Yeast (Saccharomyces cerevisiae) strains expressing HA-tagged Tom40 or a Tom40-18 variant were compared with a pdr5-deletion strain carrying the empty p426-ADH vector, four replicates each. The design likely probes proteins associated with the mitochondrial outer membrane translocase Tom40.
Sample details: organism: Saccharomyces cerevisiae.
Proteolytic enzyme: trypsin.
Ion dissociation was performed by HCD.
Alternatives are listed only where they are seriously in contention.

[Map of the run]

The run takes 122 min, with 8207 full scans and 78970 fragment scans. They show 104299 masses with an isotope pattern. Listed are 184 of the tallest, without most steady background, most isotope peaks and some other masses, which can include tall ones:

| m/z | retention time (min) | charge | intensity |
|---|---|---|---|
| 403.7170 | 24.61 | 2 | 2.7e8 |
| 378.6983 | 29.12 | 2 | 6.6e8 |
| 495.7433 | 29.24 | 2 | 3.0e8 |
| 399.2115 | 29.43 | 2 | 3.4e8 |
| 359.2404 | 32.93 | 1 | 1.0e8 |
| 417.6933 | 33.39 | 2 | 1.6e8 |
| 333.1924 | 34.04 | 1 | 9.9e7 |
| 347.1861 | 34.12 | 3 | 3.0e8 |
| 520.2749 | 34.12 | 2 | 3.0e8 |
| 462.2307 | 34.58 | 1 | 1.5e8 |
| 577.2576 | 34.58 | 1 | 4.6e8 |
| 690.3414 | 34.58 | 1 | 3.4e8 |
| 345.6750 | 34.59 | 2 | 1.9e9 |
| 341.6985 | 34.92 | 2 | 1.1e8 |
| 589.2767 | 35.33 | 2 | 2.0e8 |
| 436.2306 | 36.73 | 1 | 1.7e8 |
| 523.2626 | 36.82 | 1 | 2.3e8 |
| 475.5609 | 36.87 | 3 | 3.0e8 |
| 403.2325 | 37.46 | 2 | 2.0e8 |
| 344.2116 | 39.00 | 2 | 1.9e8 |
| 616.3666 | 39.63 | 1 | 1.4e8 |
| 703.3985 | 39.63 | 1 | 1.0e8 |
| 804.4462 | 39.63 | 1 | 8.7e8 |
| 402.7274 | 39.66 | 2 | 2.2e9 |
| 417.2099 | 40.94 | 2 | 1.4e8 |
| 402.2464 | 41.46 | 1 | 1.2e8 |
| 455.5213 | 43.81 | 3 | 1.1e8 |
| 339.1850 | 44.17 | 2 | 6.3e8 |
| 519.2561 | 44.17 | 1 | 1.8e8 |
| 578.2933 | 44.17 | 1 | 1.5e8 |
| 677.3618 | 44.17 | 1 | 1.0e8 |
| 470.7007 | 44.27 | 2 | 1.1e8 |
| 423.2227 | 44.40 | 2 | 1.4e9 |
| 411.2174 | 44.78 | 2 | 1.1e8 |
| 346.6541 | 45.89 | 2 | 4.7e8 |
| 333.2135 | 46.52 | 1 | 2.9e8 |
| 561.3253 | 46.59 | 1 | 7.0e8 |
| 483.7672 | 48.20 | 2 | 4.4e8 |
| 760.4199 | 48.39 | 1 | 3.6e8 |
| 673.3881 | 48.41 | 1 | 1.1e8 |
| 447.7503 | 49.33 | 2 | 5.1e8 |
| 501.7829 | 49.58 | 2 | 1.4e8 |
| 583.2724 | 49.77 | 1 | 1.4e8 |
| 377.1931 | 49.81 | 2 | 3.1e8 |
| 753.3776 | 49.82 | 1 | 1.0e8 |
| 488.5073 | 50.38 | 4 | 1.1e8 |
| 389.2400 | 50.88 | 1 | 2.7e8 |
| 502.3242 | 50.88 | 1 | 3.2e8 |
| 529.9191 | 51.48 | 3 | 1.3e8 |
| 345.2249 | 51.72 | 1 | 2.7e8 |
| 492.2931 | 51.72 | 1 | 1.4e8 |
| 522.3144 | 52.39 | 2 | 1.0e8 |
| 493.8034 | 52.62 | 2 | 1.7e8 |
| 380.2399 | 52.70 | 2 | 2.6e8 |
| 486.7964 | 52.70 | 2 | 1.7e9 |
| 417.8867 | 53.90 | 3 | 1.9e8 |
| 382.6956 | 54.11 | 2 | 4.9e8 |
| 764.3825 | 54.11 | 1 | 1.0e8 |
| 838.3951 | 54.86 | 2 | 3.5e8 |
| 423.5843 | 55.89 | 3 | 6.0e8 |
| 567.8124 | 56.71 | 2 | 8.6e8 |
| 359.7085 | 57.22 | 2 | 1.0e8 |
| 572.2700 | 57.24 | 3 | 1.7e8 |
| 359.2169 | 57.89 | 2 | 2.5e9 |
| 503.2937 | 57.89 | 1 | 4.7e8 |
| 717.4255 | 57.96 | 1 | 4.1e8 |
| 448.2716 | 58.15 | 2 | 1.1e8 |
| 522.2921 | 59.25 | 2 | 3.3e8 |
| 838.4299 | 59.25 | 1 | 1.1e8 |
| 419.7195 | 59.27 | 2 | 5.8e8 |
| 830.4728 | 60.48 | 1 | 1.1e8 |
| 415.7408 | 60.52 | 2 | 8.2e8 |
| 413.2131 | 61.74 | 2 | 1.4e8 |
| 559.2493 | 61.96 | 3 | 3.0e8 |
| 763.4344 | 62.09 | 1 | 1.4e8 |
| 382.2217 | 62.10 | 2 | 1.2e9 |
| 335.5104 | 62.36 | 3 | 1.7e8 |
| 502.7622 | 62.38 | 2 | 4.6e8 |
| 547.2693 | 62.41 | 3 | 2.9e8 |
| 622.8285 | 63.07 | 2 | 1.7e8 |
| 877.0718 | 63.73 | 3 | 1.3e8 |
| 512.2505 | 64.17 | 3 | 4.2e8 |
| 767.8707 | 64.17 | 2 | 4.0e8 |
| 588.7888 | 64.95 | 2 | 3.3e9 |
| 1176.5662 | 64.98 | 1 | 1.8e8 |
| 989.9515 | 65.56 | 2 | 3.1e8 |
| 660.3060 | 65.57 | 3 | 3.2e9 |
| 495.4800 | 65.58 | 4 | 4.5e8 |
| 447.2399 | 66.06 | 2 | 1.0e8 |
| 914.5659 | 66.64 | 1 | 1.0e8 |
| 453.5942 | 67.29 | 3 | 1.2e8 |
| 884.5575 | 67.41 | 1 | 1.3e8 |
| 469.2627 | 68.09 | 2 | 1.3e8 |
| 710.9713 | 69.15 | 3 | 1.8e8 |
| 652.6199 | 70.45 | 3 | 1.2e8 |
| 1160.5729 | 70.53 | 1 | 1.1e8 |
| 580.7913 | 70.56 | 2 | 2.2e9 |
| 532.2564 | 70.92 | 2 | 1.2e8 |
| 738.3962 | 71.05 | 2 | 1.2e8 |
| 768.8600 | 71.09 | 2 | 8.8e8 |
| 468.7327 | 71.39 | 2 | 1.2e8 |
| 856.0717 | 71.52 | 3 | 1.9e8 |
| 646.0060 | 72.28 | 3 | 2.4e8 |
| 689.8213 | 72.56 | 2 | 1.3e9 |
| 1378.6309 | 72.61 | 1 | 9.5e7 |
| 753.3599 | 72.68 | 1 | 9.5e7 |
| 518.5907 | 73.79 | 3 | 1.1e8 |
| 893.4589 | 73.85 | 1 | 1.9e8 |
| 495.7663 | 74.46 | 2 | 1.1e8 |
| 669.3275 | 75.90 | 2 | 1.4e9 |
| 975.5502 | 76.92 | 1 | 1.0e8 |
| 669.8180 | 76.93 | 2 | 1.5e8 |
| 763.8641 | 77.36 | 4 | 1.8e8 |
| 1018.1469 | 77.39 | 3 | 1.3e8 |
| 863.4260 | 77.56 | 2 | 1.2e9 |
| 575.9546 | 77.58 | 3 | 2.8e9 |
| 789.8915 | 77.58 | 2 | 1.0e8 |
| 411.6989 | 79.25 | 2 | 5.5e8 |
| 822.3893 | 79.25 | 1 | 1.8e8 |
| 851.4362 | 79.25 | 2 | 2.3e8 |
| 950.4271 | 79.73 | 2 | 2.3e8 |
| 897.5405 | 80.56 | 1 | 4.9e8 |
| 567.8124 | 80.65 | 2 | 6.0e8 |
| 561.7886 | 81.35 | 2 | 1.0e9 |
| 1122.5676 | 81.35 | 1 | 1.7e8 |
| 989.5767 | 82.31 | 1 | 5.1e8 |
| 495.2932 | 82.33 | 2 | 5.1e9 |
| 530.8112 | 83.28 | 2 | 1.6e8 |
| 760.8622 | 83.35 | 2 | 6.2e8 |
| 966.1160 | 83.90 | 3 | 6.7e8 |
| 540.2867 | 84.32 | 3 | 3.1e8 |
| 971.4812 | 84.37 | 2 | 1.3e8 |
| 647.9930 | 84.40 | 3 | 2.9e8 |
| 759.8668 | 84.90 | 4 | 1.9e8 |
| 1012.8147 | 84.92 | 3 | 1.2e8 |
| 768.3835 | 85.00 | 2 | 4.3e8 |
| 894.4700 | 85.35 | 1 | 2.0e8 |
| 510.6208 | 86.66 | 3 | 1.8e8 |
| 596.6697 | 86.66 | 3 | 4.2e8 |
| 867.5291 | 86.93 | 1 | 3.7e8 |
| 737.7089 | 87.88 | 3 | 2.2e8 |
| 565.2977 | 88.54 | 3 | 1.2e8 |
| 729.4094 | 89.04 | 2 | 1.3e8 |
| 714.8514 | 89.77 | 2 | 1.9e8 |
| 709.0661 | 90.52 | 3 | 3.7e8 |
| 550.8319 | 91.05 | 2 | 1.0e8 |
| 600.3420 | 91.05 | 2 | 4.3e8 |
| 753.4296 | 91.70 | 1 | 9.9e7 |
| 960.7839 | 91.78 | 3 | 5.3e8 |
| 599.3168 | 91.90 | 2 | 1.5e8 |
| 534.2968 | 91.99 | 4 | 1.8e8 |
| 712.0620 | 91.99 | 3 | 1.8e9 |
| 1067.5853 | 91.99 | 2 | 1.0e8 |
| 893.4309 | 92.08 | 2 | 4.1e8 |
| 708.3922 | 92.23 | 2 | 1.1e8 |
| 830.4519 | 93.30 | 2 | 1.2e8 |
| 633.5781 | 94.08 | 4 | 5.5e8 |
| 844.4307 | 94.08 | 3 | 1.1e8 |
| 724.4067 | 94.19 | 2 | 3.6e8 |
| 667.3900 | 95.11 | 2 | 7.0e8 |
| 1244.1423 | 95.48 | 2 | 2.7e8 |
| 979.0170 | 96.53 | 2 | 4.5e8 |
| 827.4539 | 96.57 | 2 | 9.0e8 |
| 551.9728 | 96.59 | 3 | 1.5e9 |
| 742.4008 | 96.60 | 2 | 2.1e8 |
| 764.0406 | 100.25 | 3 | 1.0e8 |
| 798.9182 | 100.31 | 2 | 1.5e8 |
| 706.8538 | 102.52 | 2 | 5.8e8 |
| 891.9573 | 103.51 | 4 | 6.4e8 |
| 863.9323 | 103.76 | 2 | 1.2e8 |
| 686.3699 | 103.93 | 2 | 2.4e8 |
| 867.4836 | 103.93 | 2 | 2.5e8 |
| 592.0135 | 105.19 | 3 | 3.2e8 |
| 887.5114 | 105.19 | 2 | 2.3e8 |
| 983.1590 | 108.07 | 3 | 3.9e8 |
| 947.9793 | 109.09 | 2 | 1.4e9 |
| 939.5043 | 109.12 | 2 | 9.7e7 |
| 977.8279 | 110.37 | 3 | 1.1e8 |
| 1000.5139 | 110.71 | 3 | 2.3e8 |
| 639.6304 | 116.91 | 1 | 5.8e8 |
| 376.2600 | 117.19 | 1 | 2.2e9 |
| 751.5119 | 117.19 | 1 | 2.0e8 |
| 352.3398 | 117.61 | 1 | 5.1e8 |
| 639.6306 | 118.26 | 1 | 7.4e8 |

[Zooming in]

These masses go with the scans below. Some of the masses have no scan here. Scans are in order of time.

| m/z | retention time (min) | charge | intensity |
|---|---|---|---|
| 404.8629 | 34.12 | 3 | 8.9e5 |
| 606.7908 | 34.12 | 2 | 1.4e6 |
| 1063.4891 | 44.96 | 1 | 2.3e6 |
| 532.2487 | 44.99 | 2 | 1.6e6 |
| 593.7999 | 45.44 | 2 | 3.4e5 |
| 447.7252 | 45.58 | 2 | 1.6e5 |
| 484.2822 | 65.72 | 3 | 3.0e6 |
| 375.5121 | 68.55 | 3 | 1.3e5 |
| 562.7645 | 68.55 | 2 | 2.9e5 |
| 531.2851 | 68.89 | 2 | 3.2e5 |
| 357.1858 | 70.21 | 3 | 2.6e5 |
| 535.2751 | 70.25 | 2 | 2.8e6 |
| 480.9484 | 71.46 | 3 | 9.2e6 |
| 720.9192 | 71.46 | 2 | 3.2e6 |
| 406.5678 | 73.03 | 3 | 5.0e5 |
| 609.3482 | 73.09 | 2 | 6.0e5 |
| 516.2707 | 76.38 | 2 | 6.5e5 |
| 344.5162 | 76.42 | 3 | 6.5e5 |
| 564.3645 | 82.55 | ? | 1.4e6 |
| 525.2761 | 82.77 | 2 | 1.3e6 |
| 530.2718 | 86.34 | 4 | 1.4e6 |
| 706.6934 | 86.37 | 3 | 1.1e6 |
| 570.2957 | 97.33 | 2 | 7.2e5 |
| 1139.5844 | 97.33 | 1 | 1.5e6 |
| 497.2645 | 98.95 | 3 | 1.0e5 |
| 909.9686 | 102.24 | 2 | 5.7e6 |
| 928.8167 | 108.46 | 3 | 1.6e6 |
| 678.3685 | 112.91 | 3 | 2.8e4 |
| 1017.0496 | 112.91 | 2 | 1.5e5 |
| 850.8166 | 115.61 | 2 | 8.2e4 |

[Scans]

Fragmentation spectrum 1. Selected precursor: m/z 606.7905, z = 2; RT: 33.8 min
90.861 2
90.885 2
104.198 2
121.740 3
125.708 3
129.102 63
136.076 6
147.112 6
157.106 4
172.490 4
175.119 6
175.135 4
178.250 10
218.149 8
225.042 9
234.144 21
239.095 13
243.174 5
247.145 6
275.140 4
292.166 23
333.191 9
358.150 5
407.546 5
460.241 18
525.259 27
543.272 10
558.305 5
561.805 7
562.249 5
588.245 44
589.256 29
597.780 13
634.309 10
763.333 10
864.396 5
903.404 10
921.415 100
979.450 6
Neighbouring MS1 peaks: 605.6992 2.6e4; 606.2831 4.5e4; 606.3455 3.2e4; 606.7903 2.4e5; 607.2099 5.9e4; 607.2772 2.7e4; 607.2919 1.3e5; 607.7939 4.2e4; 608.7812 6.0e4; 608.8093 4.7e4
Fragment ions:
* 129.102 = y1-H2O+
* 136.076 = imm. Y
* 147.112 = y1+
* 234.144 = y2+
* 275.140 = b2-NH3+
* 292.166 = b2+
* 460.241 = y4+
* 525.259 = y10++
* 562.249 = b5-NH3+
* 597.780 = precursor-H2O++
* 634.309 = y6+
* 864.396 = y8+
* 903.404 = y9-H2O+
* 921.415 = y9+
* 979.450 = b9+
ID: YKGTESSPESK - confident

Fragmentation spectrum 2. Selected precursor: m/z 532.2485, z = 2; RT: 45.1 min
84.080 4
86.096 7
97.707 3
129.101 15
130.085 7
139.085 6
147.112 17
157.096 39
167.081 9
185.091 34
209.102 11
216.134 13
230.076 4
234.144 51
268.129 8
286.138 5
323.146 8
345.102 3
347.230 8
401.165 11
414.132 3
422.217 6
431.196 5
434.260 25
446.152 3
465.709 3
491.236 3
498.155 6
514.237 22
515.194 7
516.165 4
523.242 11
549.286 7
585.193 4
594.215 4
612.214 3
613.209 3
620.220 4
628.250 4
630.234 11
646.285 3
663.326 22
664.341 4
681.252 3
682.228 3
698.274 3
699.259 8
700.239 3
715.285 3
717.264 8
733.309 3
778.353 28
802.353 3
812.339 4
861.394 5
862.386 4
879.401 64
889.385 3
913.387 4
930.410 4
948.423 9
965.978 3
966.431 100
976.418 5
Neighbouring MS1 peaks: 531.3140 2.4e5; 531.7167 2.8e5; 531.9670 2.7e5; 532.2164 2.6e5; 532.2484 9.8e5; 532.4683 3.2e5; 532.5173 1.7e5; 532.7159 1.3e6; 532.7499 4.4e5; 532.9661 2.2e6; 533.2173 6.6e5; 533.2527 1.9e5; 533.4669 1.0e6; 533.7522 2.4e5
Fragment ions:
* 84.080 = imm. K-NH3
* 86.096 = imm. L/I
* 129.101 = y1-H2O+
* 130.085 = y1-NH3+
* 147.112 = y1+
* 157.096 = a2+
* 167.081 = b2-H2O+
* 185.091 = b2+
* 216.134 = y2-H2O+
* 230.076 = DN internal
* 234.144 = y2+
* 268.129 = b3-H2O+
* 286.138 = b3+
* 345.102 = DND internal
* 347.230 = y3+
* 401.165 = b4+
* 431.196 = y8-H2O++
* 434.260 = y4+
* 446.152 = TDND internal
* 523.242 = precursor-H2O++
* 549.286 = y5+
* 613.209 = b6-NH3+
* 630.234 = b6+
* 663.326 = y6+
* 699.259 = b7-H2O+
* 700.239 = b7-NH3+
* 717.264 = b7+
* 778.353 = y7+
* 812.339 = b8-H2O+
* 861.394 = y8-H2O+
* 879.401 = y8+
* 948.423 = y9-H2O+
* 966.431 = y9+
ID: PSTDNDSISK - confident

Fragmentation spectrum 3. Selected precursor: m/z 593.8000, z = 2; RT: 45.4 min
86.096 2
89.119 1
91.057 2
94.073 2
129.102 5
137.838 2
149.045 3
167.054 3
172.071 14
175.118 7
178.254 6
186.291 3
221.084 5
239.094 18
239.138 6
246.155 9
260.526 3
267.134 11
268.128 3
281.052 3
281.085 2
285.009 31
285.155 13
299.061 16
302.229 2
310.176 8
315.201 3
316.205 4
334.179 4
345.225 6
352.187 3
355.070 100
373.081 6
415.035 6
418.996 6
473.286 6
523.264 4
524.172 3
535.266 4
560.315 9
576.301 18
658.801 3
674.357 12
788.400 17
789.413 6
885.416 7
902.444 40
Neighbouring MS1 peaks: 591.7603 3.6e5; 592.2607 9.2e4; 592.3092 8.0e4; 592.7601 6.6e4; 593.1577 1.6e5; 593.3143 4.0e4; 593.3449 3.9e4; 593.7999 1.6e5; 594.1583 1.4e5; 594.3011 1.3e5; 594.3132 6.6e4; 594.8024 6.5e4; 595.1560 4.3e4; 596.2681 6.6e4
Fragment ions:
* 86.096 = imm. L/I
* 172.071 = b2+
* 175.118 = y1+
* 246.155 = y2+
* 268.128 = b3-NH3+
* 285.155 = b3+
* 345.225 = y3+
* 473.286 = y4+
* 560.315 = y5+
* 674.357 = y6+
* 788.400 = y7+
* 885.416 = y8-NH3+
* 902.444 = y8+
ID: NGLNNNSQVAR - confident

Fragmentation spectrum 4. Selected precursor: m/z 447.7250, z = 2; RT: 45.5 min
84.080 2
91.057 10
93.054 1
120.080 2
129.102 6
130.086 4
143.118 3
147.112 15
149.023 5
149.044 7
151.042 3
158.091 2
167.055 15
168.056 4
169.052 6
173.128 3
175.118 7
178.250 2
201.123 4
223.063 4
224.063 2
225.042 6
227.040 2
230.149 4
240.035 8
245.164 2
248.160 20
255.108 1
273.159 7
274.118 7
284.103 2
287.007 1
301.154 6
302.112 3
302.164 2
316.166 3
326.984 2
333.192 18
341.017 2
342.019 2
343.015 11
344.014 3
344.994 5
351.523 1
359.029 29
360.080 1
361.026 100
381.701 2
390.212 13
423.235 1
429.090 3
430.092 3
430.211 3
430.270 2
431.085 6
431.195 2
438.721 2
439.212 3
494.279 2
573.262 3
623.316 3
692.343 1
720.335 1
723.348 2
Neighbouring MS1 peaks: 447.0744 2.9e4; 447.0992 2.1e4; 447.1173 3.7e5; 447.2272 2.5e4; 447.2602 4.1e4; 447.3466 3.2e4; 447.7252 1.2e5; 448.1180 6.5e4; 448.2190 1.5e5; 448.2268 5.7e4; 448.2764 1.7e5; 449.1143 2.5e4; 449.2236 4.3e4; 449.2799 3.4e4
Fragment ions:
* 120.080 = imm. F
* 158.091 = y1-NH3+
* 175.118 = y1+
* 255.108 = b2-NH3+
* 381.701 = y6-NH3++
* 390.212 = y6++
* 423.235 = y3+
* 438.721 = precursor-H2O++
* 439.212 = precursor-NH3++
* 494.279 = y4+
* 573.262 = b5+
* 623.316 = y5+
* 720.335 = b6+
ID: DREATFR - probable

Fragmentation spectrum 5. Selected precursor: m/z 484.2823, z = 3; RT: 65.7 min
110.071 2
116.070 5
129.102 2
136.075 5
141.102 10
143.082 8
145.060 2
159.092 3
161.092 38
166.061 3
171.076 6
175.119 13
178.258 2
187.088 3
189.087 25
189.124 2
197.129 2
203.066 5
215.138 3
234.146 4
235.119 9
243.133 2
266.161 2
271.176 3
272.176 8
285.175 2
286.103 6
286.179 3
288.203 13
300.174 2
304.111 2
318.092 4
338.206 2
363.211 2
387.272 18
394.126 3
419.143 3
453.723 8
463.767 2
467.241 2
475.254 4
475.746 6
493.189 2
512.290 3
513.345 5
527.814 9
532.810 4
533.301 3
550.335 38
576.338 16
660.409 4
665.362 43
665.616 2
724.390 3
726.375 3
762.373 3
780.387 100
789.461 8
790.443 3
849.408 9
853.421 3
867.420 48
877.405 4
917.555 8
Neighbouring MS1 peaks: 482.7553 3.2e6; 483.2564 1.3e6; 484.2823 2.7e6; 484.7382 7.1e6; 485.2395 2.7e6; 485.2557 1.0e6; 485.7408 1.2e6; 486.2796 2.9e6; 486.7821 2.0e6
Fragment ions:
* 110.071 = imm. H
* 129.102 = y1-H2O+
* 159.092 = imm. W
* 272.176 = a2+
* 300.174 = b2+
* 513.345 = y4+
* 527.814 = y8++
* 576.338 = y9++
* 660.409 = y5+
* 789.461 = y6+
* 917.555 = y7+
ID: IWPHKEFPLRK - probable
Probably co-isolated: TSDDYVLR [z=2] - y1+ 175.119, b2+ 189.087, y2+ 288.203, b3+ 304.111, y3+ 387.272, b4+ 419.143, y4+ 550.335, y5+ 665.362, y6+ 780.387, y7+ 867.420

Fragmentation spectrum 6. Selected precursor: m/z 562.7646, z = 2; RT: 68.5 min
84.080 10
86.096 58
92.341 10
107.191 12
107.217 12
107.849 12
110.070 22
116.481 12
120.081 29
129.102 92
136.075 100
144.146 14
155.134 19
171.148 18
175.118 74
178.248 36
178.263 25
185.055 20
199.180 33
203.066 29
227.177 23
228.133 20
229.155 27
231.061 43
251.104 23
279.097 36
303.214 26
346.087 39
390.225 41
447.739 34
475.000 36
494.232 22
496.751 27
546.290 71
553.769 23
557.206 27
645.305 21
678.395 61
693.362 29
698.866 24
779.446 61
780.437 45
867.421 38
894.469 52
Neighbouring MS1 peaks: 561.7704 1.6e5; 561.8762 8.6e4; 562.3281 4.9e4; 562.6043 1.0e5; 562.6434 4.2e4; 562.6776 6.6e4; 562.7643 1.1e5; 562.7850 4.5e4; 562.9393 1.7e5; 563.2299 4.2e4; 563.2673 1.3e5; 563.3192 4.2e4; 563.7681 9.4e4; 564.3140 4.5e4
Fragment ions:
* 84.080 = imm. K-NH3
* 86.096 = imm. L/I
* 120.081 = imm. F
* 175.118 = y1+
* 203.066 = a2+
* 231.061 = b2+
* 303.214 = y2+
* 346.087 = b3+
* 390.225 = y6++
* 447.739 = y7++
* 678.395 = y5+
* 779.446 = y6+
* 894.469 = y7+
ID: DDDTDFLKR - confident

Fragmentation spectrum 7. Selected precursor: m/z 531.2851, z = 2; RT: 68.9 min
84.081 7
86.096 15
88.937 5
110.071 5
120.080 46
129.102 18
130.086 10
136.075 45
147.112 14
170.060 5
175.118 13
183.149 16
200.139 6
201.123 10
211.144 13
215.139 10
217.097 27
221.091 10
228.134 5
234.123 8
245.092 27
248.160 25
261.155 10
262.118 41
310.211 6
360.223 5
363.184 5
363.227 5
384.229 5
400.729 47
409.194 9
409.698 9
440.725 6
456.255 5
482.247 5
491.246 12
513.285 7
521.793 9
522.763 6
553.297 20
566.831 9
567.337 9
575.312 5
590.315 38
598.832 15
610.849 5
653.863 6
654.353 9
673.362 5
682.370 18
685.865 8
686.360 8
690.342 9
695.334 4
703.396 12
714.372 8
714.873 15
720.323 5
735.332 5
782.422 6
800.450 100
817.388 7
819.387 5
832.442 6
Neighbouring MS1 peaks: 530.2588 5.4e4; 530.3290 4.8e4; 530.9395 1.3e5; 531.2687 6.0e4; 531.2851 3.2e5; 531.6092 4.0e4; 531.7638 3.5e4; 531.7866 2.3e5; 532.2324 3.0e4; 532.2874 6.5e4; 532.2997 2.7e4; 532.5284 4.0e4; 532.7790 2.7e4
Fragment ions:
* 84.081 = imm. K-NH3
* 86.096 = imm. L/I
* 120.080 = imm. F
* 129.102 = y1-H2O+
* 130.086 = y1-NH3+
* 147.112 = y1+
* 183.149 = PI-CO internal
* 200.139 = VQ-CO internal
* 211.144 = PI internal
* 228.134 = VQ internal
* 234.123 = a2+
* 245.092 = b2-NH3+
* 248.160 = y2+
* 262.118 = b2+
* 310.211 = PIV internal
* 363.184 = y3+
* 400.729 = y7++
* 491.246 = y4+
* 553.297 = PIVQD internal
* 590.315 = y5+
* 703.396 = y6+
* 800.450 = y7+
ID: FNPIVQDTK - confident

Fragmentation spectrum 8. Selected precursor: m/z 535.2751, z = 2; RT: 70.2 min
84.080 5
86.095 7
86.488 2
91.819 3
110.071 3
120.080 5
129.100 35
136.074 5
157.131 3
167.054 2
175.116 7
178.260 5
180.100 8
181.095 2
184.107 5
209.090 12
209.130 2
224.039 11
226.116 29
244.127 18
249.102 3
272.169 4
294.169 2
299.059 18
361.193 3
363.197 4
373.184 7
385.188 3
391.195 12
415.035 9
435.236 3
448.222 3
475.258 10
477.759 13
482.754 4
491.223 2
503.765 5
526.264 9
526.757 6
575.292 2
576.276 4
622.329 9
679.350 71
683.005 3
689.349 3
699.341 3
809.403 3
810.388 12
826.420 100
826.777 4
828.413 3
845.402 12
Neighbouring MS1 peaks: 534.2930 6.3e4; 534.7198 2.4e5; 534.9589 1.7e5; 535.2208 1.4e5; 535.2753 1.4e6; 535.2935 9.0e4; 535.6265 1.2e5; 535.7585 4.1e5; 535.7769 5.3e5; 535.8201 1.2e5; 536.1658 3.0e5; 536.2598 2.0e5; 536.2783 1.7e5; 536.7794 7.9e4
Fragment ions:
* 84.080 = imm. K-NH3
* 120.080 = imm. F
* 175.116 = y1+
* 226.116 = b2-H2O+
* 244.127 = b2+
* 363.197 = a3+
* 373.184 = b3-H2O+
* 391.195 = b3+
* 448.222 = b4+
* 475.258 = y4+
* 477.759 = y8++
* 526.264 = precursor-H2O++
* 526.757 = precursor-NH3++
* 622.329 = y5+
* 679.350 = y6+
* 809.403 = y7-NH3+
* 826.420 = y7+
ID: DKFGFSNVR - confident

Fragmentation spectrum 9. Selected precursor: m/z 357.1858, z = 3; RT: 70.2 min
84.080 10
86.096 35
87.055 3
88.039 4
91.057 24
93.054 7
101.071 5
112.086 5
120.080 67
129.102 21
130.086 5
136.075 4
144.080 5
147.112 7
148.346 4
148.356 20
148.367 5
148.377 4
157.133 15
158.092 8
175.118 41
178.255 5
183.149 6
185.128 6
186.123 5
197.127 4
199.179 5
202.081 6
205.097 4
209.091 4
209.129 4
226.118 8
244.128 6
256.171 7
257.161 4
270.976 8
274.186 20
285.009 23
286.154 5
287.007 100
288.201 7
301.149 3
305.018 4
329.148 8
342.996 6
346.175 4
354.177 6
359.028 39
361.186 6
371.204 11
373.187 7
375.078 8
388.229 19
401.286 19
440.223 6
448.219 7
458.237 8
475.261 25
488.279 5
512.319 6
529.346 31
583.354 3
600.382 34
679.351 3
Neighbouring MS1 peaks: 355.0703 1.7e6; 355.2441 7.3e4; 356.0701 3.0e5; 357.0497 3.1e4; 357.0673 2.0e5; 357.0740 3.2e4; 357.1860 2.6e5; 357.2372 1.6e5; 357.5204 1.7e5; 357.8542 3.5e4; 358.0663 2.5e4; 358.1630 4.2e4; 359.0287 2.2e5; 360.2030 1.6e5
The same neutral mass as scan 8, at another charge and at about the same time. The peaks in common include scan 8's b2+, b4+, y1+, y4+ and y6+.
Fragment ions:
* 84.080 = imm. K-NH3
* 87.055 = imm. N
* 88.039 = a1+
* 112.086 = imm. R-NH3
* 120.080 = imm. F
* 158.092 = y1-NH3+
* 175.118 = y1+
* 226.118 = b2-H2O+
* 244.128 = b2+
* 257.161 = y2-NH3+
* 274.186 = y2+
* 301.149 = SNV internal
* 371.204 = y3-NH3+
* 373.187 = b3-H2O+
* 388.229 = y3+
* 448.219 = b4+
* 458.237 = y4-NH3+
* 475.261 = y4+
* 679.351 = y6+
ID: DKFGFSNVR - confident

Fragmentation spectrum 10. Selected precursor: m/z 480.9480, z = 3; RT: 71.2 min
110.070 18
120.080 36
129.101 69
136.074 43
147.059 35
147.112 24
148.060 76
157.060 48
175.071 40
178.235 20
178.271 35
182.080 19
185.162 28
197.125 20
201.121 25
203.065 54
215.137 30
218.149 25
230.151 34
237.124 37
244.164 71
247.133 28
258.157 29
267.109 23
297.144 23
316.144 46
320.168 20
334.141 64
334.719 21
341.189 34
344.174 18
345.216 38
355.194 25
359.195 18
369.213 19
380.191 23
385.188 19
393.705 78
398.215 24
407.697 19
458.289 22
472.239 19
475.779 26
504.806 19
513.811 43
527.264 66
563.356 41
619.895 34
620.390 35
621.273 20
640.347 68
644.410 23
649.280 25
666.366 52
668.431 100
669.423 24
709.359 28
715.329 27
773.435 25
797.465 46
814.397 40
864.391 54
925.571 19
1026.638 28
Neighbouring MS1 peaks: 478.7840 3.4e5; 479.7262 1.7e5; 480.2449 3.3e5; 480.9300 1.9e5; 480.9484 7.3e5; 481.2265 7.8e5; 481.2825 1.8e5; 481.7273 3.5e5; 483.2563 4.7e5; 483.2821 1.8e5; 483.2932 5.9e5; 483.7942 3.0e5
Fragment ions:
* 129.101 = y1-H2O+
* 147.112 = y1+
* 175.071 = a2+
* 203.065 = b2+
* 244.164 = y2+
* 316.144 = b3+
* 334.719 = y6++
* 345.216 = y3+
* 355.194 = KEP internal
* 458.289 = y4+
* 504.806 = y9-H2O++
* 513.811 = y9++
* 563.356 = y10++
* 619.895 = y11++
* 668.431 = y6+
* 797.465 = y7+
* 925.571 = y8+
* 1026.638 = y9+
ID: SDLVTKEPLITPK - confident

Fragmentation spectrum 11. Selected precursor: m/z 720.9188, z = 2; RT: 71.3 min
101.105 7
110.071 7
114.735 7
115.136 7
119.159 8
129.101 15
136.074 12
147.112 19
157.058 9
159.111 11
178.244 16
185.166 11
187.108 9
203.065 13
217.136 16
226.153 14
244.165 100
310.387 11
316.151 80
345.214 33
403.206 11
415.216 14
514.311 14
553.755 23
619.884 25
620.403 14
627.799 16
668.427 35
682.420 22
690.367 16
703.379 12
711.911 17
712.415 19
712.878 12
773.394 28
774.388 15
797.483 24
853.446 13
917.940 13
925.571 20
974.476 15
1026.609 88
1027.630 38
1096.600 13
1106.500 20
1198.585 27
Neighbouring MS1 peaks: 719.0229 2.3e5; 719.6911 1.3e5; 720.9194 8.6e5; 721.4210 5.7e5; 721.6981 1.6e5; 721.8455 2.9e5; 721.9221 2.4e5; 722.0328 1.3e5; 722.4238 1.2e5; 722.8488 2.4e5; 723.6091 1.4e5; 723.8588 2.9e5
Same neutral mass as scan 10, at another charge and at about the same time. Shared peaks include that scan's b3+, y1+, y2+, y3+, y6+, y7+, y8+ and y11++.
Fragment ions:
* 101.105 = imm. K
* 129.101 = y1-H2O+
* 147.112 = y1+
* 203.065 = b2+
* 226.153 = y2-H2O+
* 244.165 = y2+
* 316.151 = b3+
* 345.214 = y3+
* 415.216 = b4+
* 619.884 = y11++
* 668.427 = y6+
* 711.911 = precursor-H2O++
* 712.415 = precursor-NH3++
* 773.394 = b7+
* 797.483 = y7+
* 853.446 = b8-NH3+
* 925.571 = y8+
* 1026.609 = y9+
* 1096.600 = b10+
ID: SDLVTKEPLITPK - confident

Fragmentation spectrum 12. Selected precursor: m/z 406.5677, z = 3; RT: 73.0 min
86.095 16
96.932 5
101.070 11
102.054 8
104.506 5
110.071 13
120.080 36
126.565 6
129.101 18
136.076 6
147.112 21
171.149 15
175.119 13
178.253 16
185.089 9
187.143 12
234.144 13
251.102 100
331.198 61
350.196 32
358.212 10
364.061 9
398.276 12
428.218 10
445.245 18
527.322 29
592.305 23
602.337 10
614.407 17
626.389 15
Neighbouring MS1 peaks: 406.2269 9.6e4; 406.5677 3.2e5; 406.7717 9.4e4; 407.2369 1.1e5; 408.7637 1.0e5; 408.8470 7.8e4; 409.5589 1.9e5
Fragment ions:
* 86.095 = imm. L/I
* 102.054 = imm. E
* 120.080 = imm. F
* 129.101 = y1-H2O+
* 147.112 = y1+
* 234.144 = y2+
* 331.198 = y3+
* 398.276 = b4+
* 428.218 = y4-NH3+
* 445.245 = y4+
* 527.322 = b5+
* 592.305 = y5+
* 626.389 = b6+
ID: KLGVEVFNPSK - confident

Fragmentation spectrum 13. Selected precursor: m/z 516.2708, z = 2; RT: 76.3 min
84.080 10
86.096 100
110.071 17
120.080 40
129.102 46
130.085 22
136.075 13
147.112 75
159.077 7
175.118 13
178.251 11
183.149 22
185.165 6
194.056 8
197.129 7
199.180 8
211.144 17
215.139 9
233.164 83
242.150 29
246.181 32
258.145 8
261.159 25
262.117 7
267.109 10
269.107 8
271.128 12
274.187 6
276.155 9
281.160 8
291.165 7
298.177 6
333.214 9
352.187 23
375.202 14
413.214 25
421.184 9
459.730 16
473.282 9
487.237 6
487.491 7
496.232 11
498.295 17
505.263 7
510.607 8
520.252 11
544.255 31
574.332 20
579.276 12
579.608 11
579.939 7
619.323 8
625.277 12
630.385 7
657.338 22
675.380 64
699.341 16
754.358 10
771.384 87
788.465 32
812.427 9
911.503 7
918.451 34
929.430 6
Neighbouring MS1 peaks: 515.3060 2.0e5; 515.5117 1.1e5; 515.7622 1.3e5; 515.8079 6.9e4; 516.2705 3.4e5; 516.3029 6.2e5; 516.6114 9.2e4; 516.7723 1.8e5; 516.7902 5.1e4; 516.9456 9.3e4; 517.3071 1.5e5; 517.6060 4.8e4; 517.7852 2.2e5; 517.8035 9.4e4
Fragment ions:
* 84.080 = imm. K-NH3
* 86.096 = imm. L/I
* 110.071 = imm. H
* 120.080 = imm. F
* 129.102 = y1-H2O+
* 130.085 = y1-NH3+
* 147.112 = y1+
* 233.164 = a2+
* 258.145 = y2-H2O+
* 261.159 = b2+
* 262.117 = FN internal
* 267.109 = HE internal
* 269.107 = MH internal
* 276.155 = y2+
* 375.202 = b3+
* 413.214 = y3+
* 459.730 = y7++
* 496.232 = NIMH internal
* 544.255 = y4+
* 619.323 = b5+
* 657.338 = y5+
* 754.358 = y6-NH3+
* 771.384 = y6+
* 918.451 = y7+
ID: LFNIMHEK - confident
Probably co-isolated: AGIITTLNAR [z=2] - y1+ 175.118, b3+ 242.150, y4+ 473.282, y5+ 574.332, y6+ 675.380, y7+ 788.465

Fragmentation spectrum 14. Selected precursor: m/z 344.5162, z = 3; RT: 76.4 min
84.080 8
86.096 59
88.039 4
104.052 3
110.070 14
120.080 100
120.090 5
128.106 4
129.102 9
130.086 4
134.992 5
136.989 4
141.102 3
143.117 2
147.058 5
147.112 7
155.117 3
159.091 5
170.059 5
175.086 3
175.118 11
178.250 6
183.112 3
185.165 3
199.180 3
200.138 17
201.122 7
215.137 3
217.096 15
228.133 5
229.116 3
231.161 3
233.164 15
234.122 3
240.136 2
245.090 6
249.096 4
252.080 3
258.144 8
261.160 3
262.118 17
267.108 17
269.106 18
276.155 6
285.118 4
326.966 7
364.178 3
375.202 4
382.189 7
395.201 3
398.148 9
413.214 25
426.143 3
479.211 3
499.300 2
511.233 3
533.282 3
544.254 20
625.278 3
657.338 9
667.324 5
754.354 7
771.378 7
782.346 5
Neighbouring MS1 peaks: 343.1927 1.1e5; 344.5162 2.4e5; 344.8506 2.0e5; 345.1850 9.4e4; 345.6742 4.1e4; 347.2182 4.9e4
The same neutral mass as scan 13, in a different charge state and at about the same time. Shared peaks include scan 13's b2+, b3+, y1+, y2+, y3+, y4+, y5+ and y6+.
Fragment ions:
* 84.080 = imm. K-NH3
* 86.096 = imm. L/I
* 104.052 = imm. M
* 110.070 = imm. H
* 120.080 = imm. F
* 129.102 = y1-H2O+
* 130.086 = y1-NH3+
* 147.112 = y1+
* 200.138 = NI-CO internal
* 228.133 = NI internal
* 233.164 = a2+
* 234.122 = FN-CO internal
* 249.096 = HE-H2O internal
* 258.144 = y2-H2O+
* 261.160 = b2+
* 262.118 = FN internal
* 267.108 = HE internal
* 269.106 = MH internal
* 276.155 = y2+
* 375.202 = b3+
* 382.189 = IMH internal
* 395.201 = y3-H2O+
* 398.148 = MHE internal
* 413.214 = y3+
* 511.233 = IMHE internal
* 544.254 = y4+
* 657.338 = y5+
* 754.354 = y6-NH3+
* 771.378 = y6+
ID: LFNIMHEK - confident

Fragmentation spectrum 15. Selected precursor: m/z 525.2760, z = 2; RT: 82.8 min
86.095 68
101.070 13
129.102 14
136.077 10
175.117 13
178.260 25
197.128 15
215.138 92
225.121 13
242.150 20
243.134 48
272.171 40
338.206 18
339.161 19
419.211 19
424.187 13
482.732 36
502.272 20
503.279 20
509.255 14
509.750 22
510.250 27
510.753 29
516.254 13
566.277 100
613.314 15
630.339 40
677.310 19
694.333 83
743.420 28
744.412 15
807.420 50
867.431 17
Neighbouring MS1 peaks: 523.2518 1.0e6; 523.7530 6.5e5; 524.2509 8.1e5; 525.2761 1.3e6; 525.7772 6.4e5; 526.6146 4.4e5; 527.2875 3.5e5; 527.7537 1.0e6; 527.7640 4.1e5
Fragment ions:
* 86.095 = imm. L/I
* 101.070 = imm. Q
* 175.117 = y1+
* 215.138 = a2+
* 225.121 = b2-H2O+
* 242.150 = LQ internal
* 243.134 = b2+
* 272.171 = y2+
* 338.206 = b3-H2O+
* 339.161 = y5-NH3++
* 419.211 = y3+
* 566.277 = y4+
* 630.339 = y5-CH4SO+
* 677.310 = y5-NH3+
* 694.333 = y5+
* 743.420 = y6-CH4SO+
* 807.420 = y6+
ID: ELLQFM[Oxidation]PR - confident

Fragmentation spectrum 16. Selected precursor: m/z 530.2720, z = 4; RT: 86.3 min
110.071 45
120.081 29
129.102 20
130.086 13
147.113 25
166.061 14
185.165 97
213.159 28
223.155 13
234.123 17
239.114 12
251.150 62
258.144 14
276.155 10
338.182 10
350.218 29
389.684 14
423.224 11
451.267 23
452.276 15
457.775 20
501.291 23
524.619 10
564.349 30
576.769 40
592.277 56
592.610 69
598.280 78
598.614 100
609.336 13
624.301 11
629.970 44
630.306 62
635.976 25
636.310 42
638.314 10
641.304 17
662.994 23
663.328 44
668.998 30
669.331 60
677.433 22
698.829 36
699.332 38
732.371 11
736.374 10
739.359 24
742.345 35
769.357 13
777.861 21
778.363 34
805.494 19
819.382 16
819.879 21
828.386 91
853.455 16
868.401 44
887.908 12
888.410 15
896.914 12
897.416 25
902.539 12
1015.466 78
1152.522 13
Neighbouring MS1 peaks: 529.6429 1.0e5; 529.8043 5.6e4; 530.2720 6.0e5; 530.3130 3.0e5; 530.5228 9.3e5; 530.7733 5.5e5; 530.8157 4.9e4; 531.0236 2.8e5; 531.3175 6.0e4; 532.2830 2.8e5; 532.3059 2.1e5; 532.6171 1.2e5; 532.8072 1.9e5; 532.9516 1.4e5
Fragment ions:
* 110.071 = imm. H
* 120.081 = imm. F
* 129.102 = y1-H2O+
* 130.086 = y1-NH3+
* 147.113 = y1+
* 185.165 = a2+
* 213.159 = b2+
* 223.155 = LH-CO internal
* 239.114 = HT internal
* 251.150 = LH internal
* 258.144 = y2-H2O+
* 276.155 = y2+
* 350.218 = VLH internal
* 423.224 = y3+
* 451.267 = VLHT internal
* 564.349 = b5+
* 576.769 = y9++
* 598.280 = y15+++
* 598.614 = y15+++ 13C
* 635.976 = y16+++
* 636.310 = y16+++ 13C
* 638.314 = y5+
* 668.998 = y17+++
* 669.331 = y17+++ 13C
* 698.829 = y11++
* 699.332 = y11++ 13C
* 739.359 = y6+
* 742.345 = y12++
* 769.357 = y13-NH3++
* 777.861 = y13++
* 778.363 = y13++ 13C
* 819.382 = y14-H2O++
* 819.879 = y14-NH3++
* 828.386 = y14++
* 868.401 = y7+
* 887.908 = y15-H2O++
* 888.410 = y15-NH3++
* 896.914 = y15++
* 897.416 = y15++ 13C
* 1015.466 = y8+
* 1152.522 = y9+
ID: IVLHTASPFHFETTNFEK - confident

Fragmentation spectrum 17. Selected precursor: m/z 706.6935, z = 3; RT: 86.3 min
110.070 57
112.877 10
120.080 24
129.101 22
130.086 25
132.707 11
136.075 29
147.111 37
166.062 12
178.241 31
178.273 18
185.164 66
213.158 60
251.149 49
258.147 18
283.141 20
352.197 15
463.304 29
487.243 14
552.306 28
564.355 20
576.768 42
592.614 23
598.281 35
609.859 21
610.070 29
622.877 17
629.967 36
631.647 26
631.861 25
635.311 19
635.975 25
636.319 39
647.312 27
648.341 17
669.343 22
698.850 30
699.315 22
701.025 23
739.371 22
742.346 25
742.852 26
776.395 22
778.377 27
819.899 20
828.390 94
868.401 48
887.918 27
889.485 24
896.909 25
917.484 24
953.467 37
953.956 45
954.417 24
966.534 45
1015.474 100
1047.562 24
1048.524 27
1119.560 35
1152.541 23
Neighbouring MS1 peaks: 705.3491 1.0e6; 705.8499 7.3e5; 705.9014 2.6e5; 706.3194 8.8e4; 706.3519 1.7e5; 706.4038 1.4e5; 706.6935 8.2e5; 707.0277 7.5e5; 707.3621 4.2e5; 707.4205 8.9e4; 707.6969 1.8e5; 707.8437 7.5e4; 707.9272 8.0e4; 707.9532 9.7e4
The same neutral mass as scan 16, in a different charge state and at about the same time. Shared peaks include scan 16's y8+, y9+, y9++, y12++, y14++, y15++, y15+++ and y16+++.
Fragment ions:
* 110.070 = imm. H
* 120.080 = imm. F
* 129.101 = y1-H2O+
* 130.086 = y1-NH3+
* 147.111 = y1+
* 185.164 = a2+
* 213.158 = b2+
* 251.149 = LH internal
* 258.147 = y2-H2O+
* 352.197 = LHT internal
* 463.304 = b4+
* 552.306 = b10++
* 564.355 = b5+
* 576.768 = y9++
* 598.281 = y15+++
* 635.975 = y16+++
* 701.025 = precursor-NH3+++
* 739.371 = y6+
* 742.346 = y12++
* 742.852 = y12++ 13C
* 828.390 = y14++
* 868.401 = y7+
* 887.918 = y15-H2O++
* 896.909 = y15++
* 953.467 = y16++
* 966.534 = b9+
* 1015.474 = y8+
* 1152.541 = y9+
ID: IVLHTASPFHFETTNFEK - confident

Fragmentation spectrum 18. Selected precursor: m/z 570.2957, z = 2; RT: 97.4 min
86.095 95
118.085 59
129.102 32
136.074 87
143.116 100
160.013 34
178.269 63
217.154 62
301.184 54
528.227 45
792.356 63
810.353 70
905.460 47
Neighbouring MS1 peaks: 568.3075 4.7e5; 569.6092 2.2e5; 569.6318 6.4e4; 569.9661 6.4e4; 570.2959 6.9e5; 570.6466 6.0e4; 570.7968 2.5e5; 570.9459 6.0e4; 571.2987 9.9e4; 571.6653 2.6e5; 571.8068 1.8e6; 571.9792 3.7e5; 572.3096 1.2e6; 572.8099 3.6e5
Fragment ions:
* 86.095 = imm. L/I
* 118.085 = y1+
* 136.074 = imm. Y
* 217.154 = y2+
* 792.356 = b7-H2O+
* 810.353 = b7+
ID: YTSIESEIVV - probable

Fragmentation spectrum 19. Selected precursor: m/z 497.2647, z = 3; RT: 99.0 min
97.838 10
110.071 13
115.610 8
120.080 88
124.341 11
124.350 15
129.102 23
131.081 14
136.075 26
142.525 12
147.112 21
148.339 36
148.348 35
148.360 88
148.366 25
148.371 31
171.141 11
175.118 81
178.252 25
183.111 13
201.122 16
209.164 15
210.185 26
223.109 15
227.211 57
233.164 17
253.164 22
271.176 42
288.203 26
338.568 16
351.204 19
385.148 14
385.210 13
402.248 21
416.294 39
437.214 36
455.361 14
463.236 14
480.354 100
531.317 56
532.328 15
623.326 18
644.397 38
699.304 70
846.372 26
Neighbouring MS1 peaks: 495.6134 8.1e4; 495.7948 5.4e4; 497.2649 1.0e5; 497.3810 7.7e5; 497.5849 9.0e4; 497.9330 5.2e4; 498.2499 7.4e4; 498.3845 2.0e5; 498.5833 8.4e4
Fragment ions:
* 110.071 = imm. H
* 120.080 = imm. F
* 129.102 = y1-H2O+
* 147.112 = y1+
* 416.294 = y3+
* 437.214 = b4+
* 531.317 = y4+
* 644.397 = y5+
* 699.304 = b6+
* 846.372 = b7+
ID: HADIFDFIDIRK - confident

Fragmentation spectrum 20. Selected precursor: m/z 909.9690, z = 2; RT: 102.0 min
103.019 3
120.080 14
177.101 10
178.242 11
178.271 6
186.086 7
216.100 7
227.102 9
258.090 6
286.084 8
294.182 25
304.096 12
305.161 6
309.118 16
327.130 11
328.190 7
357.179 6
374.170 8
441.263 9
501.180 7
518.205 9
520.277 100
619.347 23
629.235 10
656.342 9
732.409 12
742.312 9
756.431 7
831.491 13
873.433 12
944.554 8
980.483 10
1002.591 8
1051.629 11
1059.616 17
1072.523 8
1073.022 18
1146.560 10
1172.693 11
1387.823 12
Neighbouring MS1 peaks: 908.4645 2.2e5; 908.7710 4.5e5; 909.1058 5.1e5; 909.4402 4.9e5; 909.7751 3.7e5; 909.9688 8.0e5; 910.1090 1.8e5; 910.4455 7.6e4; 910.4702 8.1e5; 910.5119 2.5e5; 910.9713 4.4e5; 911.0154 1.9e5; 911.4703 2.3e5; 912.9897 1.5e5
Fragment ions:
* 120.080 = imm. F
* 216.100 = QS internal
* 227.102 = PE internal
* 286.084 = b2-H2O+
* 294.182 = y2+
* 304.096 = b2+
* 328.190 = DIV internal
* 357.179 = QLD internal
* 374.170 = PEF internal
* 501.180 = b4-H2O+
* 518.205 = C[+71.0371]QSQ internal
* 520.277 = y4+
* 619.347 = y5+
* 629.235 = b5-H2O+
* 742.312 = b6-H2O+
* 831.491 = y7+
* 1059.616 = y9+
* 1172.693 = y10+
ID: EC[+71.0371]QSQLDIVIVPEFK - probable

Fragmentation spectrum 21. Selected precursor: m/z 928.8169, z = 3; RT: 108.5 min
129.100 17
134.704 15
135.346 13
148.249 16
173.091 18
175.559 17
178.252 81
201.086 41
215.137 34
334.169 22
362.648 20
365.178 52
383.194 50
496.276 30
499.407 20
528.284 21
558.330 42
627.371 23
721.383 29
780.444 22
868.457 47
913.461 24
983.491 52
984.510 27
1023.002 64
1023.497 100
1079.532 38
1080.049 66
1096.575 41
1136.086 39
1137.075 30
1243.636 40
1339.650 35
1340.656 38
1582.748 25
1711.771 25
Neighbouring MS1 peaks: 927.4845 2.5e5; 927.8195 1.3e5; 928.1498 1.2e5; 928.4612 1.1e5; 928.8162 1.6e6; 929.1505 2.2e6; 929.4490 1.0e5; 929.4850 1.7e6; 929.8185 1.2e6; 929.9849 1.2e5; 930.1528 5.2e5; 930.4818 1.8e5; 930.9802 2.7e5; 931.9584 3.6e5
Fragment ions:
* 173.091 = a2+
* 201.086 = b2+
* 215.137 = TL internal
* 383.194 = b4-H2O+
* 496.276 = b5-H2O+
* 558.330 = y6+
* 627.371 = b6+
* 721.383 = y7+
* 868.457 = y8+
* 983.491 = y9+
* 1023.002 = y18++
* 1023.497 = y18++ 13C
* 1079.532 = y19++
* 1096.575 = y10+
* 1136.086 = y20++
* 1339.650 = y12+
* 1340.656 = y12+ 13C
* 1582.748 = y14+
ID: EAVTLLLGYLEDKDQLDFYSGGPLK - probable

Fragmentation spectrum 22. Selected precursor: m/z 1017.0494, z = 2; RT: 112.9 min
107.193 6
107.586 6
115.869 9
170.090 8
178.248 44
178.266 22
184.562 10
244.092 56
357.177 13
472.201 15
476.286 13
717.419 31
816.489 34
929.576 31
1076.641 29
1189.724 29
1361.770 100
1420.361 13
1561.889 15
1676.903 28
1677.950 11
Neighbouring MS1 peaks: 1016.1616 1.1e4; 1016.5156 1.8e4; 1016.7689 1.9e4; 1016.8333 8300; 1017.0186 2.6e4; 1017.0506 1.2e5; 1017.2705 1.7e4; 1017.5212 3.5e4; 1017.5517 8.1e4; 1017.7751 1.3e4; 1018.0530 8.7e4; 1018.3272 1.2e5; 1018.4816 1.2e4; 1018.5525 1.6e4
Fragment ions:
* 244.092 = b2+
* 357.177 = b3+
* 472.201 = b4+
* 476.286 = y4+
* 717.419 = y6+
* 816.489 = y7+
* 929.576 = y8+
* 1076.641 = y9+
* 1189.724 = y10+
* 1361.770 = y12+
* 1561.889 = y14+
* 1676.903 = y15+
ID: DQLDSIGDLFIVQLSTIR - confident

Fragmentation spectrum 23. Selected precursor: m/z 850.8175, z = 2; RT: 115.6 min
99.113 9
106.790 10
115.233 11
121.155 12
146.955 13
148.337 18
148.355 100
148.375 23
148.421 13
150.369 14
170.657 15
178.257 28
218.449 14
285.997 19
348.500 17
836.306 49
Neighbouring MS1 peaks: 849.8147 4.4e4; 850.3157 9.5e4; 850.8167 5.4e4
Fragment ions: -
ID: unassigned

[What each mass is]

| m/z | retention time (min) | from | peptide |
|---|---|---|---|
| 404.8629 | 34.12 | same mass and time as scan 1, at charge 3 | YKGTESSPESK |
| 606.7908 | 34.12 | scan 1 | YKGTESSPESK |
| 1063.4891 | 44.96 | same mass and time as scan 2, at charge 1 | PSTDNDSISK |
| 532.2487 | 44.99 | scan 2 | PSTDNDSISK |
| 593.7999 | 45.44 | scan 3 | NGLNNNSQVAR |
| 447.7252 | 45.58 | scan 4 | DREATFR |
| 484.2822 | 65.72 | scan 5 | IWPHKEFPLRK |
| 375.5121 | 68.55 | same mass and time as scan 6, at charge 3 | DDDTDFLKR |
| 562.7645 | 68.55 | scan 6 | DDDTDFLKR |
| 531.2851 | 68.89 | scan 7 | FNPIVQDTK |
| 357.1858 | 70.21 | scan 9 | DKFGFSNVR |
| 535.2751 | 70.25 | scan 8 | DKFGFSNVR |
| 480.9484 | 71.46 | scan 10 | SDLVTKEPLITPK |
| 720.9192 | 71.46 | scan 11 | SDLVTKEPLITPK |
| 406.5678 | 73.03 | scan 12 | KLGVEVFNPSK |
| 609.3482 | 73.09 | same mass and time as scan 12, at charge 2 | KLGVEVFNPSK |
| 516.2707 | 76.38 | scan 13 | LFNIMHEK |
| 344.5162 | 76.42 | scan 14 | LFNIMHEK |
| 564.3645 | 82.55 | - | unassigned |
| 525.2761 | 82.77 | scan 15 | ELLQFM[Oxidation]PR |
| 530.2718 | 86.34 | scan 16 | IVLHTASPFHFETTNFEK |
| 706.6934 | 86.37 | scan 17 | IVLHTASPFHFETTNFEK |
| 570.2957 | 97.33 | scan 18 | YTSIESEIVV |
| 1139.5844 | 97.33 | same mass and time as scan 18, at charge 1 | YTSIESEIVV |
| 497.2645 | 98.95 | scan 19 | HADIFDFIDIRK |
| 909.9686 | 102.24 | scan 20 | EC[+71.0371]QSQLDIVIVPEFK |
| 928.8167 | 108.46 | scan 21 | EAVTLLLGYLEDKDQLDFYSGGPLK |
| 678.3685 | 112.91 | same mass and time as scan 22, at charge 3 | DQLDSIGDLFIVQLSTIR |
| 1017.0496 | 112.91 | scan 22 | DQLDSIGDLFIVQLSTIR |
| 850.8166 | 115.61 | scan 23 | unassigned |